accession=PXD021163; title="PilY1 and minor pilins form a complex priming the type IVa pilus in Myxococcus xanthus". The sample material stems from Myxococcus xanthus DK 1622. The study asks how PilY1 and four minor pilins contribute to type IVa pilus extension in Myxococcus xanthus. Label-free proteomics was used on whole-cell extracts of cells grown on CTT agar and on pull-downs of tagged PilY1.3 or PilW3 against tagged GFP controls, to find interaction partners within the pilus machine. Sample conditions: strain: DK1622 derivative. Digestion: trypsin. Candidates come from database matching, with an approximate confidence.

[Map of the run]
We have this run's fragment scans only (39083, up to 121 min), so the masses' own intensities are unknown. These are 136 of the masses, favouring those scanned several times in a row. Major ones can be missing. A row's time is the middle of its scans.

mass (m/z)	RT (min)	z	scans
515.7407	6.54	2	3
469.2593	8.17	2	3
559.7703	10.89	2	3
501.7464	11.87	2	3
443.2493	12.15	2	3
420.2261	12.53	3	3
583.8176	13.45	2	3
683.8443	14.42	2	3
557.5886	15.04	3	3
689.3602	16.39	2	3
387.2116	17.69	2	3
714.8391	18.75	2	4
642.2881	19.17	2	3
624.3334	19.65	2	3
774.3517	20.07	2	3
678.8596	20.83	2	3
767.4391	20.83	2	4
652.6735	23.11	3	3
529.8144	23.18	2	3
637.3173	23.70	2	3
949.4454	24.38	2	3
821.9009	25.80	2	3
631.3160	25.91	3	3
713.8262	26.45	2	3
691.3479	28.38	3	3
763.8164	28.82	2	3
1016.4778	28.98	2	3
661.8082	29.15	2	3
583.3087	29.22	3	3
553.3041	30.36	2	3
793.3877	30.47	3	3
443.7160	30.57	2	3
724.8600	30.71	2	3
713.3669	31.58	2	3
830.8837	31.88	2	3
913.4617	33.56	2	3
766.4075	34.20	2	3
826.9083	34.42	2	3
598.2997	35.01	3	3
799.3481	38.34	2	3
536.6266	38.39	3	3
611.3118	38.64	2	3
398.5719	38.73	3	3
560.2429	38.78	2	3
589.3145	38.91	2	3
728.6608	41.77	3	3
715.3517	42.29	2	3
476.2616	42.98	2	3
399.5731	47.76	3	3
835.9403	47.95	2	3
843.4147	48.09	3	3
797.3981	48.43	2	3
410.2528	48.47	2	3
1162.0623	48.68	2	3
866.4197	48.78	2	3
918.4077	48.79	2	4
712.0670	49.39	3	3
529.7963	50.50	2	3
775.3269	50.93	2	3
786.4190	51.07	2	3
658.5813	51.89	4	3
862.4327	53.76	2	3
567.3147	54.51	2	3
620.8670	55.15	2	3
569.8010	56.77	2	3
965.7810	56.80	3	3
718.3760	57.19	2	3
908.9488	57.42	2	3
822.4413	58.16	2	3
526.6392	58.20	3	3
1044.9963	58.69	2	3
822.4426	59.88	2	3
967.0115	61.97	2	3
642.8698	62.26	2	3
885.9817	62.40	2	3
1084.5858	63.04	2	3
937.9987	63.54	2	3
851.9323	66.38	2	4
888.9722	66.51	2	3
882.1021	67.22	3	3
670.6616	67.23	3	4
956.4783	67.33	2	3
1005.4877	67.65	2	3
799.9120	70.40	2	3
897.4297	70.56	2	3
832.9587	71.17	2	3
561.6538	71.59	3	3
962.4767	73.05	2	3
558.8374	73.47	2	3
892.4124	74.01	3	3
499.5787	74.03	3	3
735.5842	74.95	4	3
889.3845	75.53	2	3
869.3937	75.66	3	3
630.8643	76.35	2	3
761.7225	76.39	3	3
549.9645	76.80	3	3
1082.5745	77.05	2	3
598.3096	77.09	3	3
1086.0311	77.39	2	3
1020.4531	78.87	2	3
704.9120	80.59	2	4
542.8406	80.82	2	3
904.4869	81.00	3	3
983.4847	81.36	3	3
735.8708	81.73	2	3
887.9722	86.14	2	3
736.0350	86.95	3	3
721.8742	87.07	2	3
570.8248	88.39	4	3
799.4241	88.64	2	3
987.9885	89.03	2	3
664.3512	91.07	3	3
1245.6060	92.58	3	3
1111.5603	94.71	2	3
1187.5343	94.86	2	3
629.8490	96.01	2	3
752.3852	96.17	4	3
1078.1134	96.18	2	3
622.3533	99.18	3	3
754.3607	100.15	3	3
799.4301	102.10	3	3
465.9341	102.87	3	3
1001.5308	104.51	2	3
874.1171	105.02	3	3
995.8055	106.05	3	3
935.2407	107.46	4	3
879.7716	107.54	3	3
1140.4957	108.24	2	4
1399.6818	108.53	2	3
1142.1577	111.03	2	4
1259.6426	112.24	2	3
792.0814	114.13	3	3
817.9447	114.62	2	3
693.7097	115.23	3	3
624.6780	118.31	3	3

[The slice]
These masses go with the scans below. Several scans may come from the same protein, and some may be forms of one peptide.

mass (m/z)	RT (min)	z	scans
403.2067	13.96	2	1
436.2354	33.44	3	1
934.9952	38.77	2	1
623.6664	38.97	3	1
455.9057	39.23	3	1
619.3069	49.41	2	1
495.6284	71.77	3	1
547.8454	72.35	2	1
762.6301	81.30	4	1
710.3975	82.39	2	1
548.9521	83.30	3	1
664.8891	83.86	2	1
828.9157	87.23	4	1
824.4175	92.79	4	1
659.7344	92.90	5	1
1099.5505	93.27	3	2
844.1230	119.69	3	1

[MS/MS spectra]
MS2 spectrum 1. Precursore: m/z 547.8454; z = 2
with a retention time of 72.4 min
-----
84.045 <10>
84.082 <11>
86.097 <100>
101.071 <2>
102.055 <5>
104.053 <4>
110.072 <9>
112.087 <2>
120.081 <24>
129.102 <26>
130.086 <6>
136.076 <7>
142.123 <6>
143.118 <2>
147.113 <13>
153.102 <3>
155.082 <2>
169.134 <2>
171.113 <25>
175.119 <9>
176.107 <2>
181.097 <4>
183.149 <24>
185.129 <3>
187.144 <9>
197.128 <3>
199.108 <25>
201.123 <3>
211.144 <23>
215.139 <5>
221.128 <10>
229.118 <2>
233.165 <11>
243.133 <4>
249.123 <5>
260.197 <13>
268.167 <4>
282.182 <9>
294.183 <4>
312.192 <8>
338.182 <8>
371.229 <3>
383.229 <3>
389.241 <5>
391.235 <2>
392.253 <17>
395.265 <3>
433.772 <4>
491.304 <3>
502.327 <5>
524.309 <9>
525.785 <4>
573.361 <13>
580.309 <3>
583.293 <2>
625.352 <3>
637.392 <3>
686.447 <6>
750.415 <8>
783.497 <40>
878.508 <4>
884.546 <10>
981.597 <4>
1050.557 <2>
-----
Assignment: LPTPIAIELK
Confidence in the match: secure
Also possible: none found
Peak annotations: 84.045 imm E-H2O; 84.082 imm K-NH3; 86.097 imm L/I; 102.055 imm E; 129.102 y1-H2O; 130.086 y1-NH3; 147.113 y1; 171.113 int PT-CO; 181.097 int PT-H2O; 183.149 a2; 185.129 int IA; 199.108 int PT; 211.144 b2; 215.139 int IE-CO; 243.133 int IE; 260.197 y2; 282.182 int PIA; 294.183 b3-H2O; 312.192 b3; 371.229 y3-H2O; 383.229 int TPIA; 389.241 y3; 391.235 b4-H2O; 392.253 y7++; 395.265 int PIAI; 433.772 y8-H2O++; 491.304 y9++; 502.327 y4; 524.309 int PIAIE; 573.361 y5; 637.392 int PIAIEL; 686.447 y6; 783.497 y7; 884.546 y8; 981.597 y9

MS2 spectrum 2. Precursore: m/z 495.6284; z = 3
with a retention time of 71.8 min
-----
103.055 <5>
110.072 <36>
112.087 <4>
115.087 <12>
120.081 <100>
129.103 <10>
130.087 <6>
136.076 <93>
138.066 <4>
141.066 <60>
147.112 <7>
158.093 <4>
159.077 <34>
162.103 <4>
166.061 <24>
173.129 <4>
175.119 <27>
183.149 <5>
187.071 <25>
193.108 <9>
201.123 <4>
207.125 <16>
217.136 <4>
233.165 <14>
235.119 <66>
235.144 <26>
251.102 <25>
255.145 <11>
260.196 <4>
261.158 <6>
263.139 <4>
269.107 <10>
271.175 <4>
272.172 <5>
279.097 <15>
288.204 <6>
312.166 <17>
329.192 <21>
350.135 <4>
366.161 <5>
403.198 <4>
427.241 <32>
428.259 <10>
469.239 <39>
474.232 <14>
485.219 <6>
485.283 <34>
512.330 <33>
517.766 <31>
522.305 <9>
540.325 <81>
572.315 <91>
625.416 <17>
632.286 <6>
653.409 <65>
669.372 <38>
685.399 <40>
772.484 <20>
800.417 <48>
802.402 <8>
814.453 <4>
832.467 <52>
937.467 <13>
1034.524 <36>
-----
Assignment: RVGNLLFLSGVGPR
Confidence in the match: secure
Also possible: none found
Peak annotations: 112.087 imm R-NH3; 120.081 b2-NH3++; 158.093 y1-NH3; 173.129 int LS-CO; 175.119 y1; 201.123 int LS; 233.165 int LF-CO; 255.145 y2-NH3; 261.158 int LF; 272.172 y2; 312.166 y3-NH3; 329.192 y3; 427.241 b4; 428.259 y4; 485.283 y5; 512.330 a5; 540.325 b5; 572.315 y6; 625.416 a6; 653.409 b6; 685.399 y7; 814.453 y8-H2O; 832.467 y8
Apparently also in the isolation window: ADYVPHMFAYLR, 3+, precursor 494.91. Ions: 187.071 b2; 288.204 y2; 350.135 b3; 522.305 y4; 669.372 y5; 800.417 y6; 937.467 y7; 1034.524 y8

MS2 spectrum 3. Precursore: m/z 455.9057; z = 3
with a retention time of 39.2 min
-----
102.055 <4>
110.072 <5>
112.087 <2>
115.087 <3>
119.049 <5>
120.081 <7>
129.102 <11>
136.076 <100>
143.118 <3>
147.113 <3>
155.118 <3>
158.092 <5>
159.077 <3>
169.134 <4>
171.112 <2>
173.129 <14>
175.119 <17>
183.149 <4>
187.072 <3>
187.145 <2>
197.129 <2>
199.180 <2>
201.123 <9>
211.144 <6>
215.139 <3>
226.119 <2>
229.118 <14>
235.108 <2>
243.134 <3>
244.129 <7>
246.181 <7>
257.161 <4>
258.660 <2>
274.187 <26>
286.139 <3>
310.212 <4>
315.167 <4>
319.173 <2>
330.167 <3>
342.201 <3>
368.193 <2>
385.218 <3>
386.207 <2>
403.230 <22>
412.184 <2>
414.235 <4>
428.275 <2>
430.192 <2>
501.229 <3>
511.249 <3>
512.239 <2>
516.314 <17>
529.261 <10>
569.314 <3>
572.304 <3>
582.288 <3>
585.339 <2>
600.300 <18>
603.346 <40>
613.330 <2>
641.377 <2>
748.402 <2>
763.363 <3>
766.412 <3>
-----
Assignment: KDAVDAYSLEVR
Confidence in the match: secure
Also possible: none found
Peak annotations: 102.055 imm E; 112.087 imm R-NH3; 136.076 imm Y; 143.118 int AV-CO; 158.092 y1-NH3; 159.077 int DA-CO; 171.112 int AV; 173.129 int SL-CO; 175.119 y1; 187.072 int DA; 201.123 int SL; 215.139 int LE-CO; 226.119 b2-H2O; 229.118 int EV; 235.108 int AY; 243.134 int LE; 244.129 b2; 257.161 y2-NH3; 258.660 y4++; 274.187 y2; 286.139 int DAV; 315.167 b3; 330.167 int SLE; 342.201 int LEV; 385.218 y3-H2O; 386.207 y3-NH3; 403.230 y3; 414.235 b4; 511.249 b5-H2O; 512.239 b5-NH3; 516.314 y4; 529.261 b5; 572.304 a6; 582.288 b6-H2O; 585.339 y5-H2O; 600.300 b6; 603.346 y5; 748.402 y6-H2O; 763.363 b7; 766.412 y6

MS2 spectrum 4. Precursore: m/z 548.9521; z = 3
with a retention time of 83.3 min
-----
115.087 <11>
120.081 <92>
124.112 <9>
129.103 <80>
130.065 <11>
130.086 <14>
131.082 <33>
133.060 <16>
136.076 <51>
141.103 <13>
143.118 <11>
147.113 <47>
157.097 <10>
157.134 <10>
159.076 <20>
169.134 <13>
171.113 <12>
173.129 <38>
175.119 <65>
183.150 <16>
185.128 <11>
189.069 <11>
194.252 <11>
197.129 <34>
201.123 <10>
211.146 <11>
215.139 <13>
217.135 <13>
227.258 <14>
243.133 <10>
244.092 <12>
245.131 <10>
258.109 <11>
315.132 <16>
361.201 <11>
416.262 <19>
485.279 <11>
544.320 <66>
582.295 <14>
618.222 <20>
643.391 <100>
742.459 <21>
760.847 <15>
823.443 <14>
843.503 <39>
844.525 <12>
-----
Assignment: MGN[Deamidated]GAGELATVVQQLR
Confidence in the match: probable
Also possible: none found
Peak annotations: 175.119 y1; 189.069 b2; 244.092 int N[Deamidated]GA; 258.109 int AGE; 315.132 int GAGE; 416.262 y3; 544.320 y4; 618.222 b7; 643.391 y5; 742.459 y6; 843.503 y7

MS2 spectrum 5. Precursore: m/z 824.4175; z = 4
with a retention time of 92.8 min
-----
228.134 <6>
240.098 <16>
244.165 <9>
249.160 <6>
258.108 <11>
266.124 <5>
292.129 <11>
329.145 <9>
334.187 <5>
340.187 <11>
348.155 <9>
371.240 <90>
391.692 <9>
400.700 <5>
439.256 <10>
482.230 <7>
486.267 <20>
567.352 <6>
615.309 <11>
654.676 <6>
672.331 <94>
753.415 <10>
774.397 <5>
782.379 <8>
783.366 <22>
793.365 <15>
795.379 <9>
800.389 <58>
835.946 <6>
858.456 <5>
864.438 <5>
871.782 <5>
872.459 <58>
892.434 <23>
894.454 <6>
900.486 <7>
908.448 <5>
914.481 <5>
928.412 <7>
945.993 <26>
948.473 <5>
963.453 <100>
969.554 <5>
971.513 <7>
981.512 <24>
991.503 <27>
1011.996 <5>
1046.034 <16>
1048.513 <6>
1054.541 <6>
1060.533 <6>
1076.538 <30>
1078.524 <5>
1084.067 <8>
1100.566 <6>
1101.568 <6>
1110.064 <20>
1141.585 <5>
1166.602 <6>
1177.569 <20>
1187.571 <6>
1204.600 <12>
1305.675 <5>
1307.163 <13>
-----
Assignment: VPHQAMEVVGEKPLEVFAEQLYQGEDPVR
Confidence in the match: secure
Also possible: none found
Peak annotations: 240.098 int EQ-H2O; 258.108 int EQ; 266.124 int HQ; 292.129 int YQ; 329.145 int AEQ; 334.187 b3; 340.187 int PLE; 348.155 int FAE; 371.240 y3; 391.692 y7-H2O++; 400.700 y7++; 439.256 int PLEV; 482.230 y8++; 486.267 y4; 615.309 y5; 654.676 b18+++; 672.331 y6; 782.379 y7-H2O; 783.366 y7-NH3; 793.365 b7; 800.389 y7; 864.438 a8; 872.459 b16++; 892.434 b8; 945.993 b17++; 963.453 y8; 981.512 b18++; 991.503 b9; 1046.034 b19++; 1076.538 y9; 1110.064 b20++; 1166.602 b21++; 1177.569 b11; 1187.571 y10-NH3; 1204.600 y10; 1307.163 y23-H2O++

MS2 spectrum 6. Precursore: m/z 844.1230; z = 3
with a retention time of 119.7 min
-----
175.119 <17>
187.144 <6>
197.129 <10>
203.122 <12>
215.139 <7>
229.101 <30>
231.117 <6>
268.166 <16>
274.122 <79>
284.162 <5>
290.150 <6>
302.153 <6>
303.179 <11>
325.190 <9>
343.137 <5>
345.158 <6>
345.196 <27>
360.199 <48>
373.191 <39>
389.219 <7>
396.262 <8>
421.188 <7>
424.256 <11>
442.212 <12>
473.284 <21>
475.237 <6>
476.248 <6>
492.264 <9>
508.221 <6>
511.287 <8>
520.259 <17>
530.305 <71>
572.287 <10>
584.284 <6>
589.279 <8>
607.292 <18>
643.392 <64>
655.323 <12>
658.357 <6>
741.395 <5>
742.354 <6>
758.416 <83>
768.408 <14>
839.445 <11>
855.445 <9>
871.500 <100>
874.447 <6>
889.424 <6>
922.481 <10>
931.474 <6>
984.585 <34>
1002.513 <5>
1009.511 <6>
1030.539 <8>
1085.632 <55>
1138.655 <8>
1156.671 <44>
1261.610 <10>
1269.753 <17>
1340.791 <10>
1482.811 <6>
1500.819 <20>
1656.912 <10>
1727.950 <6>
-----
Assignment: AAMVFSPVAGVC[Carbamidomethyl]ALATLLDLGIGQR
Confidence in the match: secure
Also possible: none found
Peak annotations: 175.119 y1; 187.144 int TL-CO; 197.129 int PV; 203.122 int MV-CO; 215.139 int TL; 231.117 int MV; 268.166 int PVA; 274.122 b3; 284.162 int SPV; 302.153 int AMV; 303.179 y2; 325.190 int PVAG; 345.158 int C[Carbamidomethyl]AL; 345.196 a4; 360.199 y3; 373.191 b4; 424.256 int PVAGV; 473.284 y4; 492.264 a5; 520.259 b5; 530.305 y5; 584.284 int PVAGVC[Carbamidomethyl]; 589.279 b6-H2O; 607.292 b6; 643.392 y6; 741.395 y7-NH3; 758.416 y7; 871.500 y8; 874.447 b9; 931.474 b10; 984.585 y9; 1030.539 b11; 1085.632 y10; 1138.655 y11-H2O; 1156.671 y11; 1261.610 b13; 1269.753 y12; 1340.791 y13; 1482.811 y14-H2O; 1500.819 y14; 1656.912 y16; 1727.950 y17

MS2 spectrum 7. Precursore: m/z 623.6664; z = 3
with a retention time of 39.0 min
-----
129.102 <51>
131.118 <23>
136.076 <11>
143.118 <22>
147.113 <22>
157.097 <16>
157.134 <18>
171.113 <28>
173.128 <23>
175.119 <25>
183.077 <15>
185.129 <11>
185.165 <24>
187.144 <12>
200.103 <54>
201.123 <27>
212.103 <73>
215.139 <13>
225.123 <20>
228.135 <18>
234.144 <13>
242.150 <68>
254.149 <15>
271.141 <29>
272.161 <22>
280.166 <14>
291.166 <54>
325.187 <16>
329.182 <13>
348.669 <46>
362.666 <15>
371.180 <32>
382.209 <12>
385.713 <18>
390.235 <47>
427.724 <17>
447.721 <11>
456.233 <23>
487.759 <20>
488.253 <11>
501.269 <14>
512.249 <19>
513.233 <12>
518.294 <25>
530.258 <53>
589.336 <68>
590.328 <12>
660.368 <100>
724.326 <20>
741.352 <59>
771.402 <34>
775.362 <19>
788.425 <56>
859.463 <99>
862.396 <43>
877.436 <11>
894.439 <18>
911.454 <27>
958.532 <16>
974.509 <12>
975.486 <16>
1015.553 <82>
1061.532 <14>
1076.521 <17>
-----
Assignment: IQSSNPNIGVAQAAQVGSK
Confidence in the match: secure
Also possible: none found
Peak annotations: 129.102 y1-H2O; 143.118 int IG-CO; 147.113 y1; 157.097 int GV; 171.113 int IG; 200.103 int AQ; 212.103 int NP; 225.123 b2-NH3; 228.135 int NI; 234.144 y2; 242.150 b2; 271.141 int AQA; 291.166 y3; 325.187 int PNI; 329.182 b3; 382.209 int PNIG; 385.713 y8-H2O++; 390.235 y4; 501.269 y5-NH3; 512.249 b5-H2O; 513.233 b5-NH3; 518.294 y5; 530.258 b5; 589.336 y6; 660.368 y7; 724.326 b7-NH3; 741.352 b7; 771.402 y8-NH3; 788.425 y8; 859.463 y9; 894.439 b9-NH3; 911.454 b9; 958.532 y10; 1015.553 y11

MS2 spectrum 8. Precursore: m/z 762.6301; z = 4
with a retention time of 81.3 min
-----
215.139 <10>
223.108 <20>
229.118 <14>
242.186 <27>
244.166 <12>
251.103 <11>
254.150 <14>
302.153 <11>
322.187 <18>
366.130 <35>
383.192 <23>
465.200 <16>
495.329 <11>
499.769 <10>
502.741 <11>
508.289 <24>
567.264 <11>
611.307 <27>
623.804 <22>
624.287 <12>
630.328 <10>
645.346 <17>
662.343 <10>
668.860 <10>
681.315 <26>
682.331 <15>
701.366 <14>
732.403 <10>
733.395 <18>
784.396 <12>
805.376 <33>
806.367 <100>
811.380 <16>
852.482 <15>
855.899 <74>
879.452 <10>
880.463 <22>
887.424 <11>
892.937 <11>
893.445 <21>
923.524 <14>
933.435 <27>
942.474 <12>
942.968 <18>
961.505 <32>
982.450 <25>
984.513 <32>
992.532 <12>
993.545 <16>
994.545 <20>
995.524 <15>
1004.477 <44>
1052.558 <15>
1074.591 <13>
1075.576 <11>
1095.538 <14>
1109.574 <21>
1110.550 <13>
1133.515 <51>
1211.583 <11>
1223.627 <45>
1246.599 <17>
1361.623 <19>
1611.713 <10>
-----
Assignment: KIPGVELDAEGNIVSYDIEAQC[Carbamidomethyl]HSVFR with an M+1 precursor
Confidence in the match: secure
Also possible: none found
Peak annotations: 223.108 int SY-CO; 229.118 int VE; 242.186 b2; 251.103 int SY; 254.150 int PGV; 322.187 y2; 366.130 int SYD; 383.192 int PGVE; 465.200 int VSYD; 495.329 b5; 502.741 y8++; 508.289 y4; 567.264 y9++; 611.307 int PGVELD; 623.804 y10++; 645.346 y5; 668.860 b13++; 681.315 y11++; 805.376 y6; 806.367 y13++; 852.482 b8; 855.899 y14++; 923.524 b9; 933.435 y7; 1004.477 y8; 1052.558 b10; 1109.574 b11; 1133.515 y9; 1223.627 b12; 1246.599 y10; 1361.623 y11; 1611.713 y13

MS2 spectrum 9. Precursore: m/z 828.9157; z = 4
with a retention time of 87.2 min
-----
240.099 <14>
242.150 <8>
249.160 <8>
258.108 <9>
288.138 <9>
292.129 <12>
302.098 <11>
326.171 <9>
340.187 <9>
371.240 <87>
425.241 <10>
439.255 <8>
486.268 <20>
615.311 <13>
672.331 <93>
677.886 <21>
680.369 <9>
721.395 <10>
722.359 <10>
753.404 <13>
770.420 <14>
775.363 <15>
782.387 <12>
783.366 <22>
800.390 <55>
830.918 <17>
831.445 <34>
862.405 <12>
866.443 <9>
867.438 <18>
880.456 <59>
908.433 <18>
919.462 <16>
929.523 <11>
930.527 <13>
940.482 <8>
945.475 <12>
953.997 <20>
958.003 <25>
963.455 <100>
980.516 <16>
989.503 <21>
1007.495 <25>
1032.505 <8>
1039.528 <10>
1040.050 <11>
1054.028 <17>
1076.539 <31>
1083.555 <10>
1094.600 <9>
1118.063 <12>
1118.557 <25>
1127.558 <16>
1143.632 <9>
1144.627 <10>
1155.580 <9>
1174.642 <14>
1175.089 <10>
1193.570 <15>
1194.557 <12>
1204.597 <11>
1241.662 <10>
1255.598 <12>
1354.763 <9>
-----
Assignment: VPHQAM[Oxidation]EVVGEKPLEVFAEQLYQGEDPVR with an M+2 precursor
Confidence in the match: probable
Also possible: none found
Peak annotations: 240.099 int EQ-H2O; 242.150 int QL; 258.108 int EQ; 292.129 int YQ; 302.098 int GED; 340.187 int PLE; 371.240 y3; 439.255 int PLEV; 486.268 y4; 615.311 y5; 672.331 y6; 782.387 y7-H2O; 783.366 y7-NH3; 800.390 y7; 830.918 b15++; 880.456 b16++; 908.433 b8; 945.475 b17-NH3++; 953.997 b17++; 963.455 y8; 980.516 b18-H2O++; 989.503 b18++; 1007.495 b9; 1054.028 b19++; 1076.539 y9; 1118.063 b20++; 1118.557 b20++ iso1; 1193.570 b11; 1204.597 y10

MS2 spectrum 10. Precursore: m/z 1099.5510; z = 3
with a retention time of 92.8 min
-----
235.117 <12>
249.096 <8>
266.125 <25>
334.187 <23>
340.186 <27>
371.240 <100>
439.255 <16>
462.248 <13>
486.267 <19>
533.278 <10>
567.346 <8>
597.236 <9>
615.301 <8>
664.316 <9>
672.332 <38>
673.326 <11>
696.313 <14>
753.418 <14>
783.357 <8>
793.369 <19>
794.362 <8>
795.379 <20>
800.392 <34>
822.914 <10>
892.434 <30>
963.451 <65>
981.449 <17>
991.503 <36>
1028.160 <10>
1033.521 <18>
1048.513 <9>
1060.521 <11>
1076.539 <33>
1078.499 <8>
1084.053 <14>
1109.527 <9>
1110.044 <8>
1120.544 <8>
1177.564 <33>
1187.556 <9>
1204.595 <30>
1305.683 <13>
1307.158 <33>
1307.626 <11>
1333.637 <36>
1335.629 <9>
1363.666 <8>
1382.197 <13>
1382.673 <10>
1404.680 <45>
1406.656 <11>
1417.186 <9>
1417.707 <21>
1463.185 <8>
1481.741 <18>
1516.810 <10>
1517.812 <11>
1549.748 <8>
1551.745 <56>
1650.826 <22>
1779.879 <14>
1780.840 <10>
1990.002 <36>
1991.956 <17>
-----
Assignment: VPHQAMEVVGEKPLEVFAEQLYQGEDPVR with an M+2 precursor
Confidence in the match: secure
Also possible: none found
Peak annotations: 235.117 int PH; 266.125 int HQ; 334.187 b3; 340.186 int PLE; 371.240 y3; 439.255 int PLEV; 462.248 b4; 486.267 y4; 533.278 b5; 615.301 y5; 664.316 b6; 672.332 y6; 783.357 y7-NH3; 793.369 b7; 800.392 y7; 822.914 b15++; 892.434 b8; 963.451 y8; 991.503 b9; 1048.513 b10; 1076.539 y9; 1110.044 b20++; 1177.564 b11; 1187.556 y10-NH3; 1204.595 y10; 1305.683 b12; 1307.158 y23-H2O++; 1333.637 y11; 1404.680 y12; 1417.186 y25++; 1549.748 y27++; 1551.745 y13; 1650.826 y14; 1779.879 y15; 1990.002 y17

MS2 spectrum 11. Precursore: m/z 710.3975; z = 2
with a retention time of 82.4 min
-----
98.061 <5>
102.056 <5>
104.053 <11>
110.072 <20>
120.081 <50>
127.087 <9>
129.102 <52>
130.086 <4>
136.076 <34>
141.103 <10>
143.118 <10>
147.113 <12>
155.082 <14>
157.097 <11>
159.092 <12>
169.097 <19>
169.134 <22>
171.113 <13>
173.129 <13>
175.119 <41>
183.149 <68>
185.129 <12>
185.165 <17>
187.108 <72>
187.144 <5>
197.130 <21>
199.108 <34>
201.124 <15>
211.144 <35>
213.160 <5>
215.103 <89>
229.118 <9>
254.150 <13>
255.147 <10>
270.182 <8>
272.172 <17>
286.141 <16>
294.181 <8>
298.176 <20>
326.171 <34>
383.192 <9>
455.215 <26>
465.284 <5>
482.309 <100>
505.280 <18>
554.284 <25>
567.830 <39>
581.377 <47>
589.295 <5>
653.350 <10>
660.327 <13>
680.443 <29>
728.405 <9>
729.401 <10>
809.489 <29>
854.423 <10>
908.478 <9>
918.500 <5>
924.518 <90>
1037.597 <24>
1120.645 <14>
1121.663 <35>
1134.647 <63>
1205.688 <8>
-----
Assignment: DVAPLDEVVPLPR
Confidence in the match: secure
Also possible: none found
Peak annotations: 102.056 imm E; 141.103 int AP-CO; 143.118 int VA-CO; 169.097 int AP; 169.134 int VP-CO; 171.113 int VA; 175.119 y1; 183.149 int PL-CO; 187.108 a2; 197.130 int VP; 201.124 int LD-CO; 211.144 int PL; 215.103 b2; 229.118 int LD; 255.147 y2-NH3; 272.172 y2; 286.141 b3; 326.171 int PLD; 383.192 b4; 455.215 int PLDE; 465.284 y4-NH3; 482.309 y4; 554.284 int PLDEV; 567.830 y10++; 581.377 y5; 653.350 int PLDEVV; 680.443 y6; 809.489 y7; 924.518 y8; 1037.597 y9; 1134.647 y10; 1205.688 y11

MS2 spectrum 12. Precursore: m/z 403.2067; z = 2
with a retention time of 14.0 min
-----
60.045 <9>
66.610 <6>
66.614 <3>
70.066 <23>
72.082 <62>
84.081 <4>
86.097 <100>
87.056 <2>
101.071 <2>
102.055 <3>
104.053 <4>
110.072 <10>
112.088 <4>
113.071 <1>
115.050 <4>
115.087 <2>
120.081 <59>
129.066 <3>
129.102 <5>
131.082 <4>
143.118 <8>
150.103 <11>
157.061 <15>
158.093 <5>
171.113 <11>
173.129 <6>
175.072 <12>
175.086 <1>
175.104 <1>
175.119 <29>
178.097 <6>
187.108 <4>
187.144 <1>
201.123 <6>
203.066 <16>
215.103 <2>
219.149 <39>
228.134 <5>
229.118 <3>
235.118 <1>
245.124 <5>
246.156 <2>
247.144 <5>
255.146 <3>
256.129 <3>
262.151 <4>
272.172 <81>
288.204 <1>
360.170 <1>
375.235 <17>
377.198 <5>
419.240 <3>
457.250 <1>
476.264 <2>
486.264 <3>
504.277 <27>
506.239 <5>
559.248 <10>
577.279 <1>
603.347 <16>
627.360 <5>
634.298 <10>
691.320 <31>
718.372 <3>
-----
Assignment: SDVELSR
Confidence in the match: secure
Also possible: none found
Peak annotations: 60.045 a1; 72.082 imm V; 86.097 imm L/I; 102.055 imm E; 112.088 imm R-NH3; 158.093 y1-NH3; 173.129 int LS-CO; 175.072 a2; 175.119 y1; 187.108 int DV-CO; 201.123 int LS; 203.066 b2; 215.103 int DV; 229.118 int VE; 245.124 y2-NH3; 262.151 y2; 375.235 y3; 486.264 y4-H2O; 504.277 y4; 603.347 y5; 718.372 y6

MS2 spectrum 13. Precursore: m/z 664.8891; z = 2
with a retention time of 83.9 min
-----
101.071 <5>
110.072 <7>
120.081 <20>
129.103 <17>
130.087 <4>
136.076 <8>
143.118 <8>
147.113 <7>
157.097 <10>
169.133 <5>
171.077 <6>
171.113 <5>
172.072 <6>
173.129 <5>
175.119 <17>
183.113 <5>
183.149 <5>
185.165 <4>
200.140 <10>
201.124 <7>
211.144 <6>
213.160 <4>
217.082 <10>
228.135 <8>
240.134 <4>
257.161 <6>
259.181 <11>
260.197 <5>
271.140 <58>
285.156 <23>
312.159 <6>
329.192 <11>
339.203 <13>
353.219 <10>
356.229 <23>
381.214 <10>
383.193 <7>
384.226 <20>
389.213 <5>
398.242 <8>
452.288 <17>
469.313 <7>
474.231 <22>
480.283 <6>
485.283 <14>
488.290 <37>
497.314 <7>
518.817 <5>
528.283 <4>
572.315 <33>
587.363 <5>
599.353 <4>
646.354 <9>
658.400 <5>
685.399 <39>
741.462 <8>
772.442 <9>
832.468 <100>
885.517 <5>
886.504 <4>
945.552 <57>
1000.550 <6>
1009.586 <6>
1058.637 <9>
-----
Against scan 2, this peptide measures about 156.10 Da lighter. Recurring here: that scan's y1, y3, y5, y6, y7 and y8. Moved by the same mass: that scan's b4 to 271.140 (b3 here), b5 to 384.226 (b4 here).
Assignment: VGNLLFLSGVGPR
Confidence in the match: secure
Also possible: none found
Peak annotations: 120.081 imm F; 129.103 a2; 157.097 b2; 172.072 int GN; 173.129 int LS-CO; 175.119 y1; 183.113 int LS-H2O; 200.140 int NL-CO; 201.124 int LS; 228.135 int NL; 271.140 b3; 285.156 int GNL; 329.192 y3; 356.229 a4; 384.226 b4; 398.242 int GNLL; 480.283 b5-NH3; 485.283 y5; 488.290 int NLLF; 572.315 y6; 685.399 y7; 832.468 y8; 945.552 y9; 1058.637 y10

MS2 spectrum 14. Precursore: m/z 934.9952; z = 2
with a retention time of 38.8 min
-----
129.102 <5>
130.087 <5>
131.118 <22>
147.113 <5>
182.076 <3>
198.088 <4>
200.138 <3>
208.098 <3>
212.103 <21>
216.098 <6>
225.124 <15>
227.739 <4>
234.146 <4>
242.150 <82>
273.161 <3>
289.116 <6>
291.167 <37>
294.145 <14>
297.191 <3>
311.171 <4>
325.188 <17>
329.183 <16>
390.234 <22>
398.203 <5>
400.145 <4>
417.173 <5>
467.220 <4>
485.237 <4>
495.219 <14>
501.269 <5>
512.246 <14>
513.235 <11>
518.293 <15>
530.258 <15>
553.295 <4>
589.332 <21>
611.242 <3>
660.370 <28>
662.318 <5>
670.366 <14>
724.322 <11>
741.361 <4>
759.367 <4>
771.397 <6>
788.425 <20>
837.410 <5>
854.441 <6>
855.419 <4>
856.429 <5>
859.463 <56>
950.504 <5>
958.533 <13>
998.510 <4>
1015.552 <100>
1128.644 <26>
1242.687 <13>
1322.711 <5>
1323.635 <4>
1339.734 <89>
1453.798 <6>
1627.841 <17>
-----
Same neutral mass as scan 7, at another charge and at about the same time. The peaks in common include scan 7's y4, y5, y6, y7, y8, y9, y10 and y11.
Assignment: IQSSNPNIGVAQAAQVGSK
Confidence in the match: secure
Also possible: none found
Peak annotations: 129.102 y1-H2O; 130.087 y1-NH3; 147.113 y1; 198.088 int QS-H2O; 212.103 int NP; 216.098 int QS; 225.124 b2-NH3; 234.146 y2; 242.150 b2; 289.116 int SSN; 291.167 y3; 311.171 b3-H2O; 325.188 int PNI; 329.183 b3; 390.234 y4; 398.203 b4-H2O; 417.173 int QSSN; 501.269 y5-NH3; 512.246 b5-H2O; 513.235 b5-NH3; 518.293 y5; 530.258 b5; 589.332 y6; 660.370 y7; 670.366 y14++; 724.322 b7-NH3; 741.361 b7; 771.397 y8-NH3; 788.425 y8; 837.410 b8-NH3; 854.441 b8; 859.463 y9; 958.533 y10; 1015.552 y11; 1128.644 y12; 1242.687 y13; 1322.711 y14-NH3; 1339.734 y14; 1627.841 y17

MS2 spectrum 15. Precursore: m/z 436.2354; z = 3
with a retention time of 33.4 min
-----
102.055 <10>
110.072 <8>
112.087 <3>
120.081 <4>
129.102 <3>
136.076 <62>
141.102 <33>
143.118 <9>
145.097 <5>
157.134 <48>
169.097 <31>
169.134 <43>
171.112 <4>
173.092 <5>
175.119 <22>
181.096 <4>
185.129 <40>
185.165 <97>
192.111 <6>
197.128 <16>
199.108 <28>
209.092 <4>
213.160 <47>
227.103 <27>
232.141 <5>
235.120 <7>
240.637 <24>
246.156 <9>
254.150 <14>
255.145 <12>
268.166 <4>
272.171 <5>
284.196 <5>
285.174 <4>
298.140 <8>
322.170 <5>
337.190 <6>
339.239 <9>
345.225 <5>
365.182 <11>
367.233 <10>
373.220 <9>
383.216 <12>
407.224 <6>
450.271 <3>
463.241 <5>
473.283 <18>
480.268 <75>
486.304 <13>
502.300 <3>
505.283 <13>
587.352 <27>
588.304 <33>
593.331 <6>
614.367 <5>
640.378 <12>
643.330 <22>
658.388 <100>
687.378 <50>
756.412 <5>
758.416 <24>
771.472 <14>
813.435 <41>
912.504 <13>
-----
Assignment: APEPVGLYPHAR
Confidence in the match: secure
Also possible: none found
Peak annotations: 102.055 imm E; 110.072 imm H; 112.087 imm R-NH3; 136.076 imm Y; 141.102 a2; 169.097 b2; 175.119 y1; 192.111 y3++; 240.637 y4++; 246.156 y2; 254.150 int PVG; 298.140 b3; 322.170 y5++; 337.190 y9+++; 367.233 int PVGL; 383.216 y3; 407.224 y7++; 463.241 y4-NH3; 480.268 y4; 505.283 y9++; 593.331 int PEPVGL; 643.330 y5; 756.412 y6; 813.435 y7; 912.504 y8
Apparently also in the isolation window: VLATLTPR, 2+, precursor 435.77. Ions: 213.160 b2; 272.171 y2; 284.196 b3; 373.220 y3; 486.304 y4; 587.352 y5; 658.388 y6; 771.472 y7

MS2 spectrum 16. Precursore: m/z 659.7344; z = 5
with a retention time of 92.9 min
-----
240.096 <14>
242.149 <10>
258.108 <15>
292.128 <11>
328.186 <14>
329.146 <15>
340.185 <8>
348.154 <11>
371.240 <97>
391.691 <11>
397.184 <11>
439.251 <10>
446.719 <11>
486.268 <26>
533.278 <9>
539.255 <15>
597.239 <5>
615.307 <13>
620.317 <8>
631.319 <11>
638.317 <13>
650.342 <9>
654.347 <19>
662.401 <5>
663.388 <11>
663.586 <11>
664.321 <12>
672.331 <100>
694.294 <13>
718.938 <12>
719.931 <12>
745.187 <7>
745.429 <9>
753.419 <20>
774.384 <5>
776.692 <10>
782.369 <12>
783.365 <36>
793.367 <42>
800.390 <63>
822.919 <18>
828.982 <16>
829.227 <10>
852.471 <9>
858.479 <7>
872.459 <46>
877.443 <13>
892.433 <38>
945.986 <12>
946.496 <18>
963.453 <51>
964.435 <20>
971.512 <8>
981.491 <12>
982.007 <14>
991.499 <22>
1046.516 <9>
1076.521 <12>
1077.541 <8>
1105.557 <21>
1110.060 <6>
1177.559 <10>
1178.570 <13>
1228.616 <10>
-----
Same neutral mass as scan 5, in a different charge state and at about the same time. Shared peaks include that scan's b20++, y3, y4, y5, y6, y7, y8 and y9.
Assignment: VPHQAMEVVGEKPLEVFAEQLYQGEDPVR
Confidence in the match: secure
Also possible: none found
Peak annotations: 240.096 int EQ-H2O; 242.149 int QL; 258.108 int EQ; 292.128 int YQ; 328.186 int EVV; 329.146 int AEQ; 340.185 int PLE; 348.154 int FAE; 371.240 y3; 391.691 y7-H2O++; 397.184 b7++; 439.251 int PLEV; 446.719 b8++; 486.268 y4; 533.278 b5; 615.307 y5; 664.321 b6; 672.331 y6; 694.294 int PHQAME; 782.369 y7-H2O; 783.365 y7-NH3; 793.367 b7; 800.390 y7; 822.919 b15++; 872.459 b16++; 892.433 b8; 945.986 b17++; 946.496 b17++ iso1; 963.453 y8; 991.499 b9; 1076.521 y9; 1110.060 b20++; 1177.559 b11; 1178.570 b11 iso1

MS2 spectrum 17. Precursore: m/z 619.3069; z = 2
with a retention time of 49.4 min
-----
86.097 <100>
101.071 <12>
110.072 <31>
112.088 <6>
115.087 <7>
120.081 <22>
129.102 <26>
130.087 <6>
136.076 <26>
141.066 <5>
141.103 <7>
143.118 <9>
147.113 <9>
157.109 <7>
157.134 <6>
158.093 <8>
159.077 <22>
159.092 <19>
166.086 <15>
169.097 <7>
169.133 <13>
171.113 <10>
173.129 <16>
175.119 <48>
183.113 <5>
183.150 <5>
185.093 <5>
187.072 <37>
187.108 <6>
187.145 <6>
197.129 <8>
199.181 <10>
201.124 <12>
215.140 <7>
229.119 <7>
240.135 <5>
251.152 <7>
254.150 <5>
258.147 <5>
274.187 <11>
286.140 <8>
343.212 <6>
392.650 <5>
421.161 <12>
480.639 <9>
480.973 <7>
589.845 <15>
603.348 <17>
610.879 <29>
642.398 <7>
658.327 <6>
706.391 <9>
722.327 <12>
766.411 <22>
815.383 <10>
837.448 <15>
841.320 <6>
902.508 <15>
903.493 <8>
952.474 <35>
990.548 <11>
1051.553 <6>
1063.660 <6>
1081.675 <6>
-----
Compared with scan 3, the neutral mass is about 128.10 Da lighter. Recurring here: that scan's y1, y2, y5 and y6. Shifted by that mass: that scan's b3 to 187.072 (b2 here), b4 to 286.140 (b3 here).
Assignment: DAVDAYSLEVR
Confidence in the match: secure
Also possible: none found
Peak annotations: 86.097 imm L/I; 112.088 imm R-NH3; 136.076 imm Y; 143.118 int AV-CO; 157.109 y1-H2O; 158.093 y1-NH3; 159.077 a2; 171.113 int AV; 173.129 int SL-CO; 175.119 y1; 183.113 int SL-H2O; 187.072 b2; 201.124 int SL; 229.119 int EV; 258.147 a3; 274.187 y2; 286.140 b3; 603.348 y5; 766.411 y6; 837.448 y7; 952.474 y8; 1051.553 y9

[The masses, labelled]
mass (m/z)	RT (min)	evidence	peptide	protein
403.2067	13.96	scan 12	SDVELSR	arsenite-transporting ATPase (Q1D4F4)
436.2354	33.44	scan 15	APEPVGLYPHAR	2-aminomuconate deaminase (Q1DDU2)
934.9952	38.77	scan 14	IQSSNPNIGVAQAAQVGSK	Methyl-accepting chemotaxis protein (MCP) signaling domain (Q1D6S3)
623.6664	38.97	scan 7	IQSSNPNIGVAQAAQVGSK	Methyl-accepting chemotaxis protein (MCP) signaling domain (Q1D6S3)
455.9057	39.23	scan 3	KDAVDAYSLEVR	arsenite-transporting ATPase (Q1D4F4)
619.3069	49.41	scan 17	DAVDAYSLEVR	arsenite-transporting ATPase (Q1D4F4)
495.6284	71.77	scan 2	RVGNLLFLSGVGPR	2-aminomuconate deaminase (Q1DDU2)
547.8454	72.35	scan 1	LPTPIAIELK	2-aminomuconate deaminase (Q1DDU2)
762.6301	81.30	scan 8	KIPGVELDAEGNIVSYDIEAQC[Carbamidomethyl]HSVFR with an M+1 precursor	2-aminomuconate deaminase (Q1DDU2)
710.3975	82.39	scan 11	DVAPLDEVVPLPR	Peptidase, M24 (Methionyl aminopeptidase 1) family (Q1DE93)
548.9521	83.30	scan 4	MGN[Deamidated]GAGELATVVQQLR	Methyl-accepting chemotaxis protein (MCP) signaling domain (Q1D6S3)
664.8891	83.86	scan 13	VGNLLFLSGVGPR	2-aminomuconate deaminase (Q1DDU2)
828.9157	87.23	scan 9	VPHQAM[Oxidation]EVVGEKPLEVFAEQLYQGEDPVR with an M+2 precursor	arsenite-transporting ATPase (Q1D4F4)
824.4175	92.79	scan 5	VPHQAMEVVGEKPLEVFAEQLYQGEDPVR	arsenite-transporting ATPase (Q1D4F4)
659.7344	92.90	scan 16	VPHQAMEVVGEKPLEVFAEQLYQGEDPVR	arsenite-transporting ATPase (Q1D4F4)
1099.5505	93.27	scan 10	VPHQAMEVVGEKPLEVFAEQLYQGEDPVR with an M+2 precursor	arsenite-transporting ATPase (Q1D4F4)
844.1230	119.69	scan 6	AAMVFSPVAGVC[Carbamidomethyl]ALATLLDLGIGQR	Methyl-accepting chemotaxis protein (MCP) signaling domain (Q1D6S3)

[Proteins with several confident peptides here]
- Scans 1, 2, 8, 13 and 15: 5 peptides of 2-aminomuconate deaminase (MXAN_0920, Q1DDU2). These scans cover residues 13-38, 44-70 and 126-135 of its 143 residues.
- Scans 3, 5, 9, 10, 12, 16 and 17: 4 peptides of arsenite-transporting ATPase (MXAN_4294, Q1D4F4). These scans cover residues 276-304, 316-327 and 334-340 of its 387 residues.
- Scans 4, 6, 7 and 14: 3 peptides of Methyl-accepting chemotaxis protein (MCP) signaling domain (MXAN_3453, Q1D6S3). These scans cover residues 189-207, 313-337 and 448-463 of its 737 residues.